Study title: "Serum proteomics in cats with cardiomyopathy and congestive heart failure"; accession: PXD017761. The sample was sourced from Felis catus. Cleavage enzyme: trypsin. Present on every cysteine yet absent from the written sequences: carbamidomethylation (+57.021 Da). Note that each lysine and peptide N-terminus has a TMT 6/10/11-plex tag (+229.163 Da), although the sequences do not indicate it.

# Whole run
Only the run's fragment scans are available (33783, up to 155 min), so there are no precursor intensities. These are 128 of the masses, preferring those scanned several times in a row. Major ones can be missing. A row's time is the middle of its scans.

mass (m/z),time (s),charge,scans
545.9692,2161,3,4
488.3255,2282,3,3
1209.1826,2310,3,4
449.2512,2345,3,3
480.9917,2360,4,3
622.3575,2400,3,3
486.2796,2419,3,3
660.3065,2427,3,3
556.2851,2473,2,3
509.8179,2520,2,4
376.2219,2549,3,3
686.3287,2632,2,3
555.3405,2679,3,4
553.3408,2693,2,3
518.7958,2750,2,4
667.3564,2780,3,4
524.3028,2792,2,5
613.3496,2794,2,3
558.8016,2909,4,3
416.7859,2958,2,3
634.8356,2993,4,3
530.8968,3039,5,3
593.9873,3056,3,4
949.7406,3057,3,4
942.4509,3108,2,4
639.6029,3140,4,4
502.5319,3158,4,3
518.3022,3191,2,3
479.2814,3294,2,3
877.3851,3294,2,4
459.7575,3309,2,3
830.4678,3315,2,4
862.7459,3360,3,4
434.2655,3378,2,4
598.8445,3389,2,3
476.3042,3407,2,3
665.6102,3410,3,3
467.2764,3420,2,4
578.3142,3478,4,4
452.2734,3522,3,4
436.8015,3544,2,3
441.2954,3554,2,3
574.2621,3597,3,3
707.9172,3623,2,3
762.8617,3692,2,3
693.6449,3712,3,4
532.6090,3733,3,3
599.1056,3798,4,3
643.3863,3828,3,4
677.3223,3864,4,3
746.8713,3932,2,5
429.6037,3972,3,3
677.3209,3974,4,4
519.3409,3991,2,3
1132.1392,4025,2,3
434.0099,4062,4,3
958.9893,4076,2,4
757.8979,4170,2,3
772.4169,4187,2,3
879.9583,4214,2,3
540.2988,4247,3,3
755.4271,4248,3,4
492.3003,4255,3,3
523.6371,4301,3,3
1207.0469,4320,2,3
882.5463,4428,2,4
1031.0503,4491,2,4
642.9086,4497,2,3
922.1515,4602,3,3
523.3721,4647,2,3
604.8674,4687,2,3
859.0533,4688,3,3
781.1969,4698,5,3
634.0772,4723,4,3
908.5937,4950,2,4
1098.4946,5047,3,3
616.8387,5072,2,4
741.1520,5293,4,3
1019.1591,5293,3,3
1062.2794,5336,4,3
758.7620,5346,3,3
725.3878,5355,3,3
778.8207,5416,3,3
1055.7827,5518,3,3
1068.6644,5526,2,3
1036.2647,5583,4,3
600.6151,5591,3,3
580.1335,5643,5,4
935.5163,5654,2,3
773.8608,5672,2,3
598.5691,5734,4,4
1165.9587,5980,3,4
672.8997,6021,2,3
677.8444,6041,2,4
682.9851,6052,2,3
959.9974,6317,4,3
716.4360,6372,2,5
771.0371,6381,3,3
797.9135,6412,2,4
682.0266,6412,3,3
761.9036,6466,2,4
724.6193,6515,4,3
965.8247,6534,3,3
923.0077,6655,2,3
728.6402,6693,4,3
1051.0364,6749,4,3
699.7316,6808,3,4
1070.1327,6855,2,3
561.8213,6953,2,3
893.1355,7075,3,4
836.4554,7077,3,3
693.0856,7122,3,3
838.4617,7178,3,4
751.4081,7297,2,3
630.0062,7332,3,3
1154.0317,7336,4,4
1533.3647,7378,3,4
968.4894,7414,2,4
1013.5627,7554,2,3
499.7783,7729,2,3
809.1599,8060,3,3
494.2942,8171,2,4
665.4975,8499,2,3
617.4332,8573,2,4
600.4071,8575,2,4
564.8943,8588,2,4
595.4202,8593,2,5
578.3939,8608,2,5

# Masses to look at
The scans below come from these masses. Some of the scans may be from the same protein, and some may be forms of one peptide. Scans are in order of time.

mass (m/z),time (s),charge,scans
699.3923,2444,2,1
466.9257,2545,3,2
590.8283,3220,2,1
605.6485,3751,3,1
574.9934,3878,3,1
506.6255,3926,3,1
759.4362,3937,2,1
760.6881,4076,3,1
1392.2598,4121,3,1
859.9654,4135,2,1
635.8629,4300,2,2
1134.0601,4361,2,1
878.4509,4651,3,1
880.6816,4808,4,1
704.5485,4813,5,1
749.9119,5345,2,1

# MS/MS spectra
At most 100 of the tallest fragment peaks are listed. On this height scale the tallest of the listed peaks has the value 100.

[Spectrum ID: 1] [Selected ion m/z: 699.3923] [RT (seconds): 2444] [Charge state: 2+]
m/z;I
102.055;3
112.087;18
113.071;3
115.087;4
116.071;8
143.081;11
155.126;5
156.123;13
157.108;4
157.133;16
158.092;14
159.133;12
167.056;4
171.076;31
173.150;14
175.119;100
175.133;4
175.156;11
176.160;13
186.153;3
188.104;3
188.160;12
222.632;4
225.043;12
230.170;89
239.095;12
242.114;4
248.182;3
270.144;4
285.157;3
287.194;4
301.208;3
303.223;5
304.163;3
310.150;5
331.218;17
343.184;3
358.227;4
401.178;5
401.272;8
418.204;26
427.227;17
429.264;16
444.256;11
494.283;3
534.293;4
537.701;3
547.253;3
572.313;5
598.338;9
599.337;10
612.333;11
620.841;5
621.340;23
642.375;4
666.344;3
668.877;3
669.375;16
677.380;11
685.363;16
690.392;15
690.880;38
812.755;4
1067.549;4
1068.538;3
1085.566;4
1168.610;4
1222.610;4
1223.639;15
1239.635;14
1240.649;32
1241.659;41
Matches: {"TYKENER": "fairly high"}
From: Sushi domain-containing protein (CFH, A0ABI7ZF47)
Identified fragments:
* 102.055 = E immonium
* 112.087 = R-NH3 immonium
* 157.108 = y1-H2O
* 158.092 = y1-NH3
* 175.119 = y1
* 230.170 = whole tag
* 303.223 = a1
* 304.163 = y2
* 331.218 = b1
* 401.178 = y3-NH3
* 418.204 = y3
* 494.283 = b2
* 534.293 = y6++
* 547.253 = y4
* 612.333 = b6++
* 690.392 = parent-H2O++
* 690.880 = parent-NH3++
* 1067.549 = y6

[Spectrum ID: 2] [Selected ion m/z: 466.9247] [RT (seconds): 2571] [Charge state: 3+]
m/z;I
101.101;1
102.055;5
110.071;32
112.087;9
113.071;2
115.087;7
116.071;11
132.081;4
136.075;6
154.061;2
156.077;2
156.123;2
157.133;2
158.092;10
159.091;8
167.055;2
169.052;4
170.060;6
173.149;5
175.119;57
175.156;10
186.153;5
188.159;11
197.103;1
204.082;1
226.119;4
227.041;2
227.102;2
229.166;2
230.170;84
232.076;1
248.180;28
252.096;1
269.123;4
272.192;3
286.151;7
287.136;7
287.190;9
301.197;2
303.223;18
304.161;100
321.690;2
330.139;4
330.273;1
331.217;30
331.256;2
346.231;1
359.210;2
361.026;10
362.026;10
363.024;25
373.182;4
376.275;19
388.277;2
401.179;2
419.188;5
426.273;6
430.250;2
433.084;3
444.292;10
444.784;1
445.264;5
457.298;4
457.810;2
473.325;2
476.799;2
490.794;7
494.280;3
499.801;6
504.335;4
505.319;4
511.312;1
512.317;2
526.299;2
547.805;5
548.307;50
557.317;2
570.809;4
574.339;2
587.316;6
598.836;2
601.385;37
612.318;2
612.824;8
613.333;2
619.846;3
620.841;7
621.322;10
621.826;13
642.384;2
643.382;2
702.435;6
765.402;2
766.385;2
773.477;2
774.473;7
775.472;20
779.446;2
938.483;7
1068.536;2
Relative to scan 1, the neutral mass is about 0.98 Da heavier. Shared peaks include that scan's b1, b2, y1 and y2. Moved by the same mass, divided by the ion's charge: scan 1's b6++ to 612.824, y3 to 419.188.
Matches: {"TYKEN(+0.98)ER": "high"}
From: Sushi domain-containing protein (CFH, A0ABI7ZF47)
Identified fragments:
* 102.055 = E immonium
* 112.087 = R-NH3 immonium
* 136.075 = Y immonium
* 158.092 = y1-NH3
* 175.119 = y1
* 230.170 = whole tag
* 286.151 = y2-H2O
* 287.136 = y2-NH3
* 303.223 = a1
* 304.161 = y2
* 331.217 = b1
* 401.179 = y3-H2O
* 419.188 = y3
* 426.273 = b3++
* 490.794 = b4++
* 494.280 = b2
* 548.307 = b5++
* 612.824 = b6++
* 765.402 = int. YKEN(+0.98)

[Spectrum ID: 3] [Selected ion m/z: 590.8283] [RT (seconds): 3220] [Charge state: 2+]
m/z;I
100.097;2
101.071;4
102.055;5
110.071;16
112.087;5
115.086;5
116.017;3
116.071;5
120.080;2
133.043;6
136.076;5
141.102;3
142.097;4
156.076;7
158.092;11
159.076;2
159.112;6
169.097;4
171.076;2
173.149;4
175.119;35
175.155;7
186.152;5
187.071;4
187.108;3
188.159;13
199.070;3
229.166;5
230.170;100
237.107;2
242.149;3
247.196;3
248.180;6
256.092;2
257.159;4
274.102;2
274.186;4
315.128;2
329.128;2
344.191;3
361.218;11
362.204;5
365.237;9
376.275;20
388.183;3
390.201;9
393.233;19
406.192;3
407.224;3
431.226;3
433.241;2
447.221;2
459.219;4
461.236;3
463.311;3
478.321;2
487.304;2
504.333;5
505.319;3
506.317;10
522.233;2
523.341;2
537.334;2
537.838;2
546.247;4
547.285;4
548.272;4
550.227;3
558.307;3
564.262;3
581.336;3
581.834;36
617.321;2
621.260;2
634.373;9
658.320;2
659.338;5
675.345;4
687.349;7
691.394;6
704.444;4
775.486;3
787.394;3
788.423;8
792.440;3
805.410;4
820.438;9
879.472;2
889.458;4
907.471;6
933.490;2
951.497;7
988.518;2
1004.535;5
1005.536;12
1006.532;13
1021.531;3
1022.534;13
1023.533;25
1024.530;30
Matches: {"YIQGESVR": "high"}
From: Sushi domain-containing protein (CFH, A0ABI7ZF47)
Identified fragments:
* 101.071 = Q immonium
* 102.055 = E immonium
* 112.087 = R-NH3 immonium
* 136.076 = Y immonium
* 158.092 = y1-NH3
* 175.119 = y1
* 230.170 = whole tag
* 256.092 = int. GES-H2O
* 257.159 = y2-NH3
* 274.102 = int. GES
* 274.186 = y2
* 315.128 = int. QGE
* 344.191 = y3-NH3
* 361.218 = y3
* 365.237 = a1
* 393.233 = b1
* 478.321 = a2
* 506.317 = b2
* 547.285 = y5
* 634.373 = b3
* 658.320 = y6-NH3
* 675.345 = y6
* 691.394 = b4
* 788.423 = y7
* 792.440 = a5
* 820.438 = b5
* 879.472 = a6
* 889.458 = b6-H2O
* 907.471 = b6
* 988.518 = b7-H2O
* 1006.532 = b7

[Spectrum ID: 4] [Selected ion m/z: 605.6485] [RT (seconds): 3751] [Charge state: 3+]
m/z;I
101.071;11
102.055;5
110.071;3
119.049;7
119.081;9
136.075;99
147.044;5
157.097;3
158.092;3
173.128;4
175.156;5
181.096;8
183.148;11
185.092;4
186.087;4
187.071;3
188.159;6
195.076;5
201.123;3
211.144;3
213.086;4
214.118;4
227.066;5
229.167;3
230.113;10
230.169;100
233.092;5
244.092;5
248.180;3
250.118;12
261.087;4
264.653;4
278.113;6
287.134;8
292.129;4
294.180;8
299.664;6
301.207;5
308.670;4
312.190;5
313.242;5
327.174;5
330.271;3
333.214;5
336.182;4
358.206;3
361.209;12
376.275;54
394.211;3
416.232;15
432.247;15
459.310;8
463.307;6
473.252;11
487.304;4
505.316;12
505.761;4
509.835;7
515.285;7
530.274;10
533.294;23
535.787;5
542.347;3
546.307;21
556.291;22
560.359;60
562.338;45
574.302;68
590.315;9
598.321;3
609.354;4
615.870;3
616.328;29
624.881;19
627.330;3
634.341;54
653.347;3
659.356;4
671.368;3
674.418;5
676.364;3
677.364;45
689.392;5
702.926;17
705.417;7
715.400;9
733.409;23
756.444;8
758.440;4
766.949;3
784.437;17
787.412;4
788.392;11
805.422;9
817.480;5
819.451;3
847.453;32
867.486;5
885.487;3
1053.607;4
Matches: {"MATTVNYQDGEK": "high"}
From: Sushi domain-containing protein (CFH, A0ABI7ZF47)
Identified fragments:
* 101.071 = Q immonium
* 102.055 = E immonium
* 136.075 = Y immonium
* 173.128 = int. TV-CO
* 187.071 = int. GE
* 201.123 = int. TV
* 214.118 = int. VN
* 230.169 = whole tag
* 244.092 = int. QD
* 250.118 = int. NY-CO
* 278.113 = int. NY
* 292.129 = int. YQ
* 333.214 = a1
* 361.209 = b1
* 376.275 = y1
* 394.211 = y5-H2O++
* 432.247 = b2
* 487.304 = y2-H2O
* 505.316 = y2
* 515.285 = b3-H2O
* 533.294 = b3
* 562.338 = y3
* 616.328 = b4-H2O
* 634.341 = b4
* 659.356 = y4-H2O
* 677.364 = y4
* 705.417 = a5
* 715.400 = b5-H2O
* 733.409 = b5
* 787.412 = y5-H2O
* 788.392 = y5-NH3
* 805.422 = y5
* 847.453 = b6

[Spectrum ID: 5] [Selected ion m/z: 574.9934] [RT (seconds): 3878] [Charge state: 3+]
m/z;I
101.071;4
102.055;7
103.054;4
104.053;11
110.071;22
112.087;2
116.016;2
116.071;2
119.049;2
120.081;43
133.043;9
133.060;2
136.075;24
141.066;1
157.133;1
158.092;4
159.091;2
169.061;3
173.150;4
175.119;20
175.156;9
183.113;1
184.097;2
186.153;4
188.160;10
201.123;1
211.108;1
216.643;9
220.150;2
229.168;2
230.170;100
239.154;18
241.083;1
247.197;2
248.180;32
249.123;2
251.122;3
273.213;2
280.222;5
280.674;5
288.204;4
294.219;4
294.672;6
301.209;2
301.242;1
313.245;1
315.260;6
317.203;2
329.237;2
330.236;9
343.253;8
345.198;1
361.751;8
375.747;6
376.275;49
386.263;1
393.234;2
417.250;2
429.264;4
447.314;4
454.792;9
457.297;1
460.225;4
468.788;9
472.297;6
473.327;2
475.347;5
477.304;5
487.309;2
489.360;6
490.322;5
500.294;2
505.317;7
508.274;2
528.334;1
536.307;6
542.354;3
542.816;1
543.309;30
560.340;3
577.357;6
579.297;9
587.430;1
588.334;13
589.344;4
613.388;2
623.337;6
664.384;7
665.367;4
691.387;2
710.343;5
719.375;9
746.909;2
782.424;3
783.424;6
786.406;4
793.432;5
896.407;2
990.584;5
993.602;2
Matches: {"KYWYSCK via the M+1 peak": "high"}
From: Sushi domain-containing protein (CFH, A0ABI7ZF47)
Identified fragments:
* 133.043 = C(cam) immonium
* 136.075 = Y immonium
* 159.091 = W immonium
* 230.170 = whole tag
* 294.219 = b1++
* 375.747 = b2++
* 376.275 = y1
* 468.788 = b3++
* 536.307 = y2
* 587.430 = b1
* 623.337 = y3
* 786.406 = y4

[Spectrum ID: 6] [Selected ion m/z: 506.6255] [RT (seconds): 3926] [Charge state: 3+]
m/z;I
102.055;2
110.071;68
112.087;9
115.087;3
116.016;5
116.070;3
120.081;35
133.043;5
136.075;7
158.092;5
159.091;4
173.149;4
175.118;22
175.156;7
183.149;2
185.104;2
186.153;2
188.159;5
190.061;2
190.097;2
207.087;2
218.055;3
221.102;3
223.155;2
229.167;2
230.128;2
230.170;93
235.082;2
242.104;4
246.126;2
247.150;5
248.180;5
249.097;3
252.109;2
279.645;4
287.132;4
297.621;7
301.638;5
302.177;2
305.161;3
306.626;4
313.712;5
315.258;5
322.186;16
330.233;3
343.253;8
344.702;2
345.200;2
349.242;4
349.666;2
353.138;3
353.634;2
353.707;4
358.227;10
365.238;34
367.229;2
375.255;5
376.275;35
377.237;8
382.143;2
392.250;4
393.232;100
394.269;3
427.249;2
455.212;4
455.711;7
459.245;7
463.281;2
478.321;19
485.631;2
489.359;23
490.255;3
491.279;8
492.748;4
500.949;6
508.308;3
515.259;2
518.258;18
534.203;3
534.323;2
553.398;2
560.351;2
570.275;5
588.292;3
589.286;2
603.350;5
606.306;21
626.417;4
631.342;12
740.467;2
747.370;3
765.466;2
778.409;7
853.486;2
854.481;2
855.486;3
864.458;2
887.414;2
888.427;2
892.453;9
Matches: {"QCIFNHLK": "high"}
From: Sushi domain-containing protein (CFH, A0ABI7ZF47)
Identified fragments:
* 110.071 = H immonium
* 120.081 = F immonium
* 133.043 = C(cam) immonium
* 230.170 = whole tag
* 313.712 = y3++
* 330.233 = a1
* 358.227 = b1
* 376.275 = y1
* 489.359 = y2
* 500.949 = parent-NH3+++
* 515.259 = b6++
* 518.258 = b2
* 603.350 = a3
* 626.417 = y3
* 631.342 = b3
* 778.409 = b4
* 864.458 = a5
* 892.453 = b5

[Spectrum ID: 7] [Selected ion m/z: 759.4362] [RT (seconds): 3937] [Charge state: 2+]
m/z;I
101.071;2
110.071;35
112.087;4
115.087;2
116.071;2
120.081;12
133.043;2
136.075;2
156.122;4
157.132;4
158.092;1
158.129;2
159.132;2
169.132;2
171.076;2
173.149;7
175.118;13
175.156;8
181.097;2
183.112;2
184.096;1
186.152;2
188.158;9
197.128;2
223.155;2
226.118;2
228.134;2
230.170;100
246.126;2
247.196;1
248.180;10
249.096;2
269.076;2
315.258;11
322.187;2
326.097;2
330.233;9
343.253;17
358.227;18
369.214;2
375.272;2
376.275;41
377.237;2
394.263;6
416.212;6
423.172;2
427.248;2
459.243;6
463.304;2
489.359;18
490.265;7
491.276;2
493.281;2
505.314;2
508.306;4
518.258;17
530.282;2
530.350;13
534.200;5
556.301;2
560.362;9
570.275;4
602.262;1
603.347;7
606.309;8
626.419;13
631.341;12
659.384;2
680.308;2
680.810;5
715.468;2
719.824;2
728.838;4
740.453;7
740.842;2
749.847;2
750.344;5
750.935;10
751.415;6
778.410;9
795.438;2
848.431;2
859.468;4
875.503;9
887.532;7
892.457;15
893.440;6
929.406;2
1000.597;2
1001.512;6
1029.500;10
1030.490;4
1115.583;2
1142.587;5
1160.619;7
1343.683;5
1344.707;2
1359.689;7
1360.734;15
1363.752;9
Same neutral mass as scan 6, at another charge and at about the same time. The peaks in common include that scan's b1, b2, b3, b4, b5, y1, y2 and y3.
Matches: {"QCIFNHLK": "high"}
From: Sushi domain-containing protein (CFH, A0ABI7ZF47)
Identified fragments:
* 101.071 = Q immonium
* 110.071 = H immonium
* 120.081 = F immonium
* 133.043 = C(cam) immonium
* 230.170 = whole tag
* 330.233 = a1
* 358.227 = b1
* 376.275 = y1
* 489.359 = y2
* 490.265 = a2
* 518.258 = b2
* 603.347 = a3
* 626.419 = y3
* 631.341 = b3
* 740.453 = y4
* 750.935 = parent-NH3++
* 778.410 = b4
* 887.532 = y5
* 892.457 = b5
* 1000.597 = y6
* 1001.512 = a6
* 1029.500 = b6
* 1142.587 = b7

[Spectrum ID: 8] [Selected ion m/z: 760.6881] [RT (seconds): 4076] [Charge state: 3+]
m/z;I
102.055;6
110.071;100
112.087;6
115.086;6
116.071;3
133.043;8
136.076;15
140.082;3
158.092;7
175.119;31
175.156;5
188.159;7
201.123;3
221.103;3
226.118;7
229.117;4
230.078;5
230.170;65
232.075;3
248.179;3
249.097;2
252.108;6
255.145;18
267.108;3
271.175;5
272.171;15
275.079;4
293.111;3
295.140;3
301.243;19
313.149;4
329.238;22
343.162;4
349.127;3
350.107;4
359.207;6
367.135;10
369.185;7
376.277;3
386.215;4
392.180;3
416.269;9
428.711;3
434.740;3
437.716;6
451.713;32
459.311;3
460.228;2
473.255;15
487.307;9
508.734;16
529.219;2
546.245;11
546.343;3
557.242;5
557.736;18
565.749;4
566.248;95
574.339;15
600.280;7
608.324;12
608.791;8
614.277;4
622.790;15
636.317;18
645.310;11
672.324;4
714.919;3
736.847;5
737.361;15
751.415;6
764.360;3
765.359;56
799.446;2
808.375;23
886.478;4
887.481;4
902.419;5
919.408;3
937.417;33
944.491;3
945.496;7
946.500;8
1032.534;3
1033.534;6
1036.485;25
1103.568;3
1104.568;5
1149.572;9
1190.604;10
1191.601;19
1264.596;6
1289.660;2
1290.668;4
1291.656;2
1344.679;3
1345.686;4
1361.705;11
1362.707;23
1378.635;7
Matches: {"ENYEHNDLVEYVCNPR": "high"}
From: Sushi domain-containing protein (CFH, A0ABI7ZF47)
Identified fragments:
* 102.055 = E immonium
* 110.071 = H immonium
* 112.087 = R-NH3 immonium
* 133.043 = C(cam) immonium
* 136.076 = Y immonium
* 158.092 = y1-NH3
* 175.119 = y1
* 201.123 = int. DL-CO
* 229.117 = int. DL
* 230.078 = int. ND
* 230.170 = whole tag
* 249.097 = int. EH-H2O
* 252.108 = int. HN
* 255.145 = y2-NH3
* 267.108 = int. EH
* 272.171 = y2
* 275.079 = int. CN
* 293.111 = int. YE
* 343.162 = int. NDL
* 367.135 = int. HND
* 369.185 = y3-NH3
* 386.215 = y3
* 392.180 = int. VEY
* 451.713 = b5++
* 473.255 = b2
* 508.734 = b6++
* 529.219 = y4-NH3
* 546.245 = y4
* 557.242 = b7-H2O++
* 557.736 = b7-NH3++
* 566.248 = b7++
* 608.324 = a3
* 614.277 = b8-NH3++
* 622.790 = b8++
* 636.317 = b3
* 645.310 = y5
* 672.324 = b9++
* 736.847 = b10++
* 737.361 = a4
* 765.359 = b4
* 808.375 = y6
* 902.419 = b5
* 919.408 = y7-H2O
* 937.417 = y7
* 1036.485 = y8
* 1149.572 = y9
* 1264.596 = y10
* 1378.635 = y11
Apparently also in the isolation window: VSASPQSLCALR [z=2] - b2 416.269, b3 487.307, b4 574.339, b6 799.446, b7 886.478, y8 944.491

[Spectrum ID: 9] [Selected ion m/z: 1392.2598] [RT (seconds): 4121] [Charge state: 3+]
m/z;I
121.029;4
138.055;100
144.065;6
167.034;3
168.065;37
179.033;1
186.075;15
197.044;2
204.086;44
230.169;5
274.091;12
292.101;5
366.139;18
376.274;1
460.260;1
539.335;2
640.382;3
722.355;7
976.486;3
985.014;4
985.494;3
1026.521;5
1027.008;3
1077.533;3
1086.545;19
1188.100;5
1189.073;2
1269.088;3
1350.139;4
Matches: {"TEFDHNEN(+2204.77)ITYK via the M+1 peak": "fairly high"}
From: a variant or close relative of Sushi domain-containing protein (CFH, A0ABI7ZF47)
Identified fragments:
* 138.055 = ox HexNAc fragment
* 144.065 = ox HexNAc fragment
* 168.065 = ox HexNAc-2H2O
* 186.075 = ox HexNAc-H2O
* 204.086 = ox HexNAc
* 230.169 = whole tag
* 274.091 = ox NeuAc-H2O
* 292.101 = ox NeuAc
* 366.139 = ox HexHexNAc
* 376.274 = y1
* 460.260 = b2
* 539.335 = y2
* 640.382 = y3
* 722.355 = b4
* 985.014 = Y0++
* 1086.545 = Y1++
* 1188.100 = Y2++
* 1269.088 = Y3++
* 1350.139 = Y4++

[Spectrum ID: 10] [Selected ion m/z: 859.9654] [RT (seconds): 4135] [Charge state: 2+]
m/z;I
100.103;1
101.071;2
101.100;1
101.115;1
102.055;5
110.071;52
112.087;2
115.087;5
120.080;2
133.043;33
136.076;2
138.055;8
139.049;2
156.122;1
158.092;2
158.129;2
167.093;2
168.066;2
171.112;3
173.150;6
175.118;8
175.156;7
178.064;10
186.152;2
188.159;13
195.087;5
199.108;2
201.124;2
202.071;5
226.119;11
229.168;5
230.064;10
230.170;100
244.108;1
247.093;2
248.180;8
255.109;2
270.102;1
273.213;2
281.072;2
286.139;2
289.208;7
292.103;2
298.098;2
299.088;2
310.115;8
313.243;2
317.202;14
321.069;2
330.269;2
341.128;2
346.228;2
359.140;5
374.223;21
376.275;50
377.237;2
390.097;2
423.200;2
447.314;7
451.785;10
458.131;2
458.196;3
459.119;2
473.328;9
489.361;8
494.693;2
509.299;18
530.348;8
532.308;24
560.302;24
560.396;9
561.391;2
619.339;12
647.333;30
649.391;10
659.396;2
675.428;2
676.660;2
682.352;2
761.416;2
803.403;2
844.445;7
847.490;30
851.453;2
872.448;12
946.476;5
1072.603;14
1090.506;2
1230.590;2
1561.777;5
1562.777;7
Matches: {"SGWSPQPTCIK": "high"}
From: Sushi domain-containing protein (CFH, A0ABI7ZF47)
Identified fragments:
* 101.071 = Q immonium
* 133.043 = C(cam) immonium
* 230.170 = whole tag
* 289.208 = a1
* 317.202 = b1
* 341.128 = int. PTC-H2O
* 346.228 = a2
* 359.140 = int. PTC
* 374.223 = b2
* 376.275 = y1
* 489.361 = y2
* 532.308 = a3
* 560.302 = b3
* 619.339 = a4
* 647.333 = b4
* 649.391 = y3
* 847.490 = y5
* 851.453 = parent-NH3++
* 872.448 = b6
* 1072.603 = y7
* 1230.590 = b9

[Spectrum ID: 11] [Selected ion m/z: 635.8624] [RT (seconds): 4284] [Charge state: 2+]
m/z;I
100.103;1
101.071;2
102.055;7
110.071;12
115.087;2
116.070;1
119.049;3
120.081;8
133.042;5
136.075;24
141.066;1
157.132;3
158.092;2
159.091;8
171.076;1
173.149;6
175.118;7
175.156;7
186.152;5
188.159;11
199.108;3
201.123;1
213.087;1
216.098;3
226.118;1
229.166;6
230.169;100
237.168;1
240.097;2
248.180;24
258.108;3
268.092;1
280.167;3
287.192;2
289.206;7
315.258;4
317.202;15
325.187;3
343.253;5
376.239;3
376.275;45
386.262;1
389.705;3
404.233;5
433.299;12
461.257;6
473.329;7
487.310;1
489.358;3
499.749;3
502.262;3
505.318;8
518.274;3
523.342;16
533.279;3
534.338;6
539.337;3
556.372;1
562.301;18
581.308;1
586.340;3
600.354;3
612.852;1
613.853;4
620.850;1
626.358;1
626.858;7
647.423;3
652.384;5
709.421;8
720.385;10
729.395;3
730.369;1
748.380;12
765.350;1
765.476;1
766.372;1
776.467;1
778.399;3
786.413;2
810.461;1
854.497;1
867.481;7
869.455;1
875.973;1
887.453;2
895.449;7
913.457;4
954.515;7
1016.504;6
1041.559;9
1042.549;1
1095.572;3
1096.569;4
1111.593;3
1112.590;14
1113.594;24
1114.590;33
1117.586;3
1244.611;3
Matches: {"SSGTWFK": "high"}
From: Sushi domain-containing protein (CFH, A0ABI7ZF47)
Identified fragments:
* 120.081 = F immonium
* 159.091 = W immonium
* 230.169 = whole tag
* 289.206 = a1
* 317.202 = b1
* 376.239 = a2
* 376.275 = y1
* 404.233 = b2
* 461.257 = b3
* 523.342 = y2
* 562.301 = b4
* 626.858 = parent-H2O++
* 709.421 = y3
* 720.385 = a5
* 730.369 = b5-H2O
* 748.380 = b5
* 810.461 = y4
* 895.449 = b6
* 954.515 = y6

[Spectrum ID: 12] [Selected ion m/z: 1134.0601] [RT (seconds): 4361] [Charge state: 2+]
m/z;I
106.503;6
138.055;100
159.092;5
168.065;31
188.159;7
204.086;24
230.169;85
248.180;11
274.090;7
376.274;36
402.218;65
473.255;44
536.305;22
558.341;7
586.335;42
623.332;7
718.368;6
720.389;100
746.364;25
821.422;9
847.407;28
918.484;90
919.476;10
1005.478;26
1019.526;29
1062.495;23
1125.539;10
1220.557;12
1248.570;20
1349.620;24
Matches: {"GDAICTASGWTPTPSCK": "high"}
From: Sushi domain-containing protein (CFH, A0ABI7ZF47)
Identified fragments:
* 159.092 = W immonium
* 230.169 = whole tag
* 376.274 = y1
* 402.218 = b2
* 473.255 = b3
* 536.305 = y2
* 558.341 = a4
* 586.335 = b4
* 623.332 = y3
* 718.368 = a5
* 720.389 = y4
* 746.364 = b5
* 821.422 = y5
* 847.407 = b6
* 918.484 = y6
* 1005.478 = b8
* 1019.526 = y7
* 1062.495 = b9
* 1125.539 = parent-NH3++
* 1248.570 = b10
* 1349.620 = b11

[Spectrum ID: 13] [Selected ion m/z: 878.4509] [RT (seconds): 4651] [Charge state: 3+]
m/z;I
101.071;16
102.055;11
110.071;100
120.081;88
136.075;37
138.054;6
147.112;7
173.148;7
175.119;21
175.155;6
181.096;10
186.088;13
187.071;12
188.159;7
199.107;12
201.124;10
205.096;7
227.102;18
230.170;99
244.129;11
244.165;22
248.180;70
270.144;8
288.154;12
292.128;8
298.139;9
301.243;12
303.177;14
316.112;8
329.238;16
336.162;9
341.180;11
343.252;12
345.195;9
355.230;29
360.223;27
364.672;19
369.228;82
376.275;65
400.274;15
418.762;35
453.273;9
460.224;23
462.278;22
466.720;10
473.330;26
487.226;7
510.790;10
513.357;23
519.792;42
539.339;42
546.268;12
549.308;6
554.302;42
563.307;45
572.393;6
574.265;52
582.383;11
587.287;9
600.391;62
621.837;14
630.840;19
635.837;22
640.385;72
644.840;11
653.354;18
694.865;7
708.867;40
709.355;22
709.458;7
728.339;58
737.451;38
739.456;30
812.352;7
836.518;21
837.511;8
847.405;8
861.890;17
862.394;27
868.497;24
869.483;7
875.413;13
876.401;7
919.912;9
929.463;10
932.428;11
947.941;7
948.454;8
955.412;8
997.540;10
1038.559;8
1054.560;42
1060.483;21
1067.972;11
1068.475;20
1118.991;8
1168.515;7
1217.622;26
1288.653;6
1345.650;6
Matches: {"GILSHVSDSYQYGEEVTYK": "high"}
From: Sushi domain-containing protein (CFH, A0ABI7ZF47)
Identified fragments:
* 101.071 = Q immonium
* 102.055 = E immonium
* 110.071 = H immonium
* 136.075 = Y immonium
* 187.071 = int. GE
* 201.124 = int. LS
* 230.170 = whole tag
* 292.128 = int. YQ
* 316.112 = int. GEE
* 360.223 = b5-H2O++
* 369.228 = b5++
* 376.275 = y1
* 400.274 = b2
* 418.762 = b6++
* 453.273 = b7-H2O++
* 462.278 = b7++
* 510.790 = b8-H2O++
* 513.357 = b3
* 519.792 = b8++
* 539.339 = y2
* 554.302 = b9-H2O++
* 563.307 = b9++
* 572.393 = a4
* 582.383 = b4-H2O
* 600.391 = b4
* 635.837 = b10-H2O++
* 640.385 = y3
* 644.840 = b10++
* 708.867 = b11++
* 709.458 = a5
* 737.451 = b5
* 739.456 = y4
* 836.518 = b6
* 868.497 = y5
* 997.540 = y6
* 1054.560 = y7
* 1217.622 = y8

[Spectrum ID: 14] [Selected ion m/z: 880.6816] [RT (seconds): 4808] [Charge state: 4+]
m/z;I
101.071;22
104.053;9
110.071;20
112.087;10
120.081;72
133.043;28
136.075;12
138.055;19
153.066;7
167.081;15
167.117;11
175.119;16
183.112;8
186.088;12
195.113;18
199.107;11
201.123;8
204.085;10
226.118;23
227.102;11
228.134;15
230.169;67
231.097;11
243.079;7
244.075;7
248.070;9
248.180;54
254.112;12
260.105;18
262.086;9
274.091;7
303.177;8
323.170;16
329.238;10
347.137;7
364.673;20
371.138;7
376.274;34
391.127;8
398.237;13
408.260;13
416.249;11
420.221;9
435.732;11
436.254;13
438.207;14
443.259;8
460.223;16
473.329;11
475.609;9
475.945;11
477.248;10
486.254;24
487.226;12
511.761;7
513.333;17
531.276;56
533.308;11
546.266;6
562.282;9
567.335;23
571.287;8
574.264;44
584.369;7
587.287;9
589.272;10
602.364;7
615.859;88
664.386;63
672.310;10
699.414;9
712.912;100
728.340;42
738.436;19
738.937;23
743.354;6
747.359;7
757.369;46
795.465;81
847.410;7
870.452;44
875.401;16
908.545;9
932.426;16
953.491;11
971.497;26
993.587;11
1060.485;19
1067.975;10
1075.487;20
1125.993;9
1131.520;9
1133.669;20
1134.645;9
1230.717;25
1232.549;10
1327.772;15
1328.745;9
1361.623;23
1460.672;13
Matches: {"WDPELTCTEVQMQ(+0.98)SCPPPPQIPNAHK": "very low", "WDPELTCTEVQ(+0.98)MQSCPPPPQIPNAHK": "very low", "WDPELTCTEVQMQSCPPPPQIPNAHK via the M+1 peak": "very low"}
Deamidation and a 13C precursor both add about 1 Da.
From: Sushi domain-containing protein (CFH, A0ABI7ZF47)
Identified fragments (first sequence):
* 101.071 = Q immonium
* 104.053 = M immonium
* 110.071 = H immonium
* 133.043 = C(cam) immonium
* 167.117 = int. PP-CO
* 186.088 = int. NA
* 195.113 = int. PP
* 199.107 = int. PE-CO
* 226.118 = int. PQ
* 227.102 = int. PE
* 228.134 = int. VQ
* 230.169 = whole tag
* 231.097 = int. TE
* 244.075 = int. TC-H2O
* 248.070 = int. SC
* 260.105 = int. QM
* 262.086 = int. TC
* 323.170 = int. PPQ
* 376.274 = y1
* 391.127 = int. CTE
* 398.237 = y5++
* 416.249 = b1
* 420.221 = int. PPPQ
* 436.254 = int. PPQI
* 443.259 = y10+++
* 475.609 = y11+++
* 475.945 = y11+++ isotope
* 513.333 = y2
* 531.276 = b2
* 533.308 = int. PPPQI
* 567.335 = y8++
* 584.369 = y3
* 615.859 = y9++
* 664.386 = y10++
* 712.912 = y11++
* 757.369 = b4
* 795.465 = y5
* 870.452 = b5
* 908.545 = y6
* 953.491 = b6-H2O
* 971.497 = b6
* 1131.520 = b7
* 1133.669 = y8
* 1230.717 = y9
* 1327.772 = y10
* 1361.623 = b9
* 1460.672 = b10

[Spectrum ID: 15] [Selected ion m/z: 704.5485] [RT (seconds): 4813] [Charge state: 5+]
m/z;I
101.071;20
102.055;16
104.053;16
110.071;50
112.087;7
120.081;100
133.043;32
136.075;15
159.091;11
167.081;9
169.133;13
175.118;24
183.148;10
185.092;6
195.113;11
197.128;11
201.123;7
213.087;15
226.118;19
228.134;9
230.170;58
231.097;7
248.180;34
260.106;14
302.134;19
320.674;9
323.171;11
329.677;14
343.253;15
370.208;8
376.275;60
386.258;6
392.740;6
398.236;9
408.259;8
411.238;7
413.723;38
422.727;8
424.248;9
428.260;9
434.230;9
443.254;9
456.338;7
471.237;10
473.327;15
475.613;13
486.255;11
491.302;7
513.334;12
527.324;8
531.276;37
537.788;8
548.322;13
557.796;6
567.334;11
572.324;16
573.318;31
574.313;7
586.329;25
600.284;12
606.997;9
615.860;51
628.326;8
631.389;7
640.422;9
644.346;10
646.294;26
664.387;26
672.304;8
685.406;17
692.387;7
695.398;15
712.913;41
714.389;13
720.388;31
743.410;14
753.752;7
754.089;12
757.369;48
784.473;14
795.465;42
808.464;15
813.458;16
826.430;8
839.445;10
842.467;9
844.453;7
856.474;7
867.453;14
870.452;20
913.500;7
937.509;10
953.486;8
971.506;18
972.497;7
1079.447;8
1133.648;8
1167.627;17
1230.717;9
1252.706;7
Matches: {"WDPELTCTEVQMQSCPPPPQIPNAHK": "fairly high"}
From: Sushi domain-containing protein (CFH, A0ABI7ZF47)
Identified fragments:
* 101.071 = Q immonium
* 102.055 = E immonium
* 104.053 = M immonium
* 110.071 = H immonium
* 133.043 = C(cam) immonium
* 159.091 = W immonium
* 230.170 = whole tag
* 323.171 = int. PPQ
* 376.275 = y1
* 398.236 = y5++
* 475.613 = y11+++
* 513.334 = y2
* 531.276 = b2
* 567.334 = y8++
* 615.860 = y9++
* 628.326 = b3
* 664.387 = y10++
* 712.913 = y11++
* 757.369 = b4
* 795.465 = y5
* 870.452 = b5
* 953.486 = b6-H2O
* 971.506 = b6
* 1230.717 = y9

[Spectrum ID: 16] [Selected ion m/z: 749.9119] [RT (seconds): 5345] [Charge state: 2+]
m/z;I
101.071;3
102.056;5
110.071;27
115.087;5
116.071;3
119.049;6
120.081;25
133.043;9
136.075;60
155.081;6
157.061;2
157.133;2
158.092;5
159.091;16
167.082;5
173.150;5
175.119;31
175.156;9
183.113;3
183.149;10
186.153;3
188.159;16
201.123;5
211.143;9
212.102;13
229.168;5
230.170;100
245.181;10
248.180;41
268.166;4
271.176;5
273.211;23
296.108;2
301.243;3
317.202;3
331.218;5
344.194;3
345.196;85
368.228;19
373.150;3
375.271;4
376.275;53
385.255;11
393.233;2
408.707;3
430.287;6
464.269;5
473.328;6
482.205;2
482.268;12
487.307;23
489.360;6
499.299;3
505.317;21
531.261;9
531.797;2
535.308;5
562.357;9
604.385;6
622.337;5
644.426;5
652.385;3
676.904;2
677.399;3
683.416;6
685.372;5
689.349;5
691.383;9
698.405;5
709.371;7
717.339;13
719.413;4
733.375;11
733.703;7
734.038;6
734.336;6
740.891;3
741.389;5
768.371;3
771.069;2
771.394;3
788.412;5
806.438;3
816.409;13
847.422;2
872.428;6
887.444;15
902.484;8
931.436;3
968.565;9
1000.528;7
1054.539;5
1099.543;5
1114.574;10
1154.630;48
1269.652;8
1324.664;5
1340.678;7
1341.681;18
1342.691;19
Matches: {"N(+0.98)GEWVALNPLR": "high"}
From: Sushi domain-containing protein (CFH, A0ABI7ZF47)
Identified fragments:
* 102.056 = E immonium
* 158.092 = y1-NH3
* 159.091 = W immonium
* 175.119 = y1
* 230.170 = whole tag
* 271.176 = y2-NH3
* 317.202 = a1
* 345.196 = b1
* 368.228 = y3-NH3
* 373.150 = int. GEW
* 385.255 = y3
* 482.268 = y4-NH3
* 499.299 = y4
* 531.261 = b3
* 683.416 = y6
* 689.349 = a4
* 717.339 = b4
* 788.412 = a5
* 816.409 = b5
* 887.444 = b6
* 968.565 = y8
* 1000.528 = b7
* 1114.574 = b8
* 1154.630 = y10

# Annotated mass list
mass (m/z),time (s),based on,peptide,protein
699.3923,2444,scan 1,TYKENER,CFH
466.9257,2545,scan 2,TYKEN(+0.98)ER,CFH
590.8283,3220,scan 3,YIQGESVR,CFH
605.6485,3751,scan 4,MATTVNYQDGEK,CFH
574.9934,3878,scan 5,KYWYSCK via the M+1 peak,CFH
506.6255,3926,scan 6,QCIFNHLK,CFH
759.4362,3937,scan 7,QCIFNHLK,CFH
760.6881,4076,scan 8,ENYEHNDLVEYVCNPR,CFH
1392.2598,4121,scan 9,TEFDHNEN(+2204.77)ITYK via the M+1 peak,a variant or close relative of CFH
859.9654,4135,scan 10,SGWSPQPTCIK,CFH
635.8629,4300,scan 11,SSGTWFK,CFH
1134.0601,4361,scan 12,GDAICTASGWTPTPSCK,CFH
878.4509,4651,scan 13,GILSHVSDSYQYGEEVTYK,CFH
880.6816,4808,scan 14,WDPELTCTEVQMQ(+0.98)SCPPPPQIPNAHK (uncertain),CFH
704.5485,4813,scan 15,WDPELTCTEVQMQSCPPPPQIPNAHK,CFH
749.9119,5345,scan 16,N(+0.98)GEWVALNPLR,CFH

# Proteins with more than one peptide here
- Scans 1, 2, 3, 4, 5, 6, 7, 8, 9, 10, 11, 12, 13, 14, 15 and 16: 13 peptides of Sushi domain-containing protein (CFH, A0ABI7ZF47) or of its close relatives.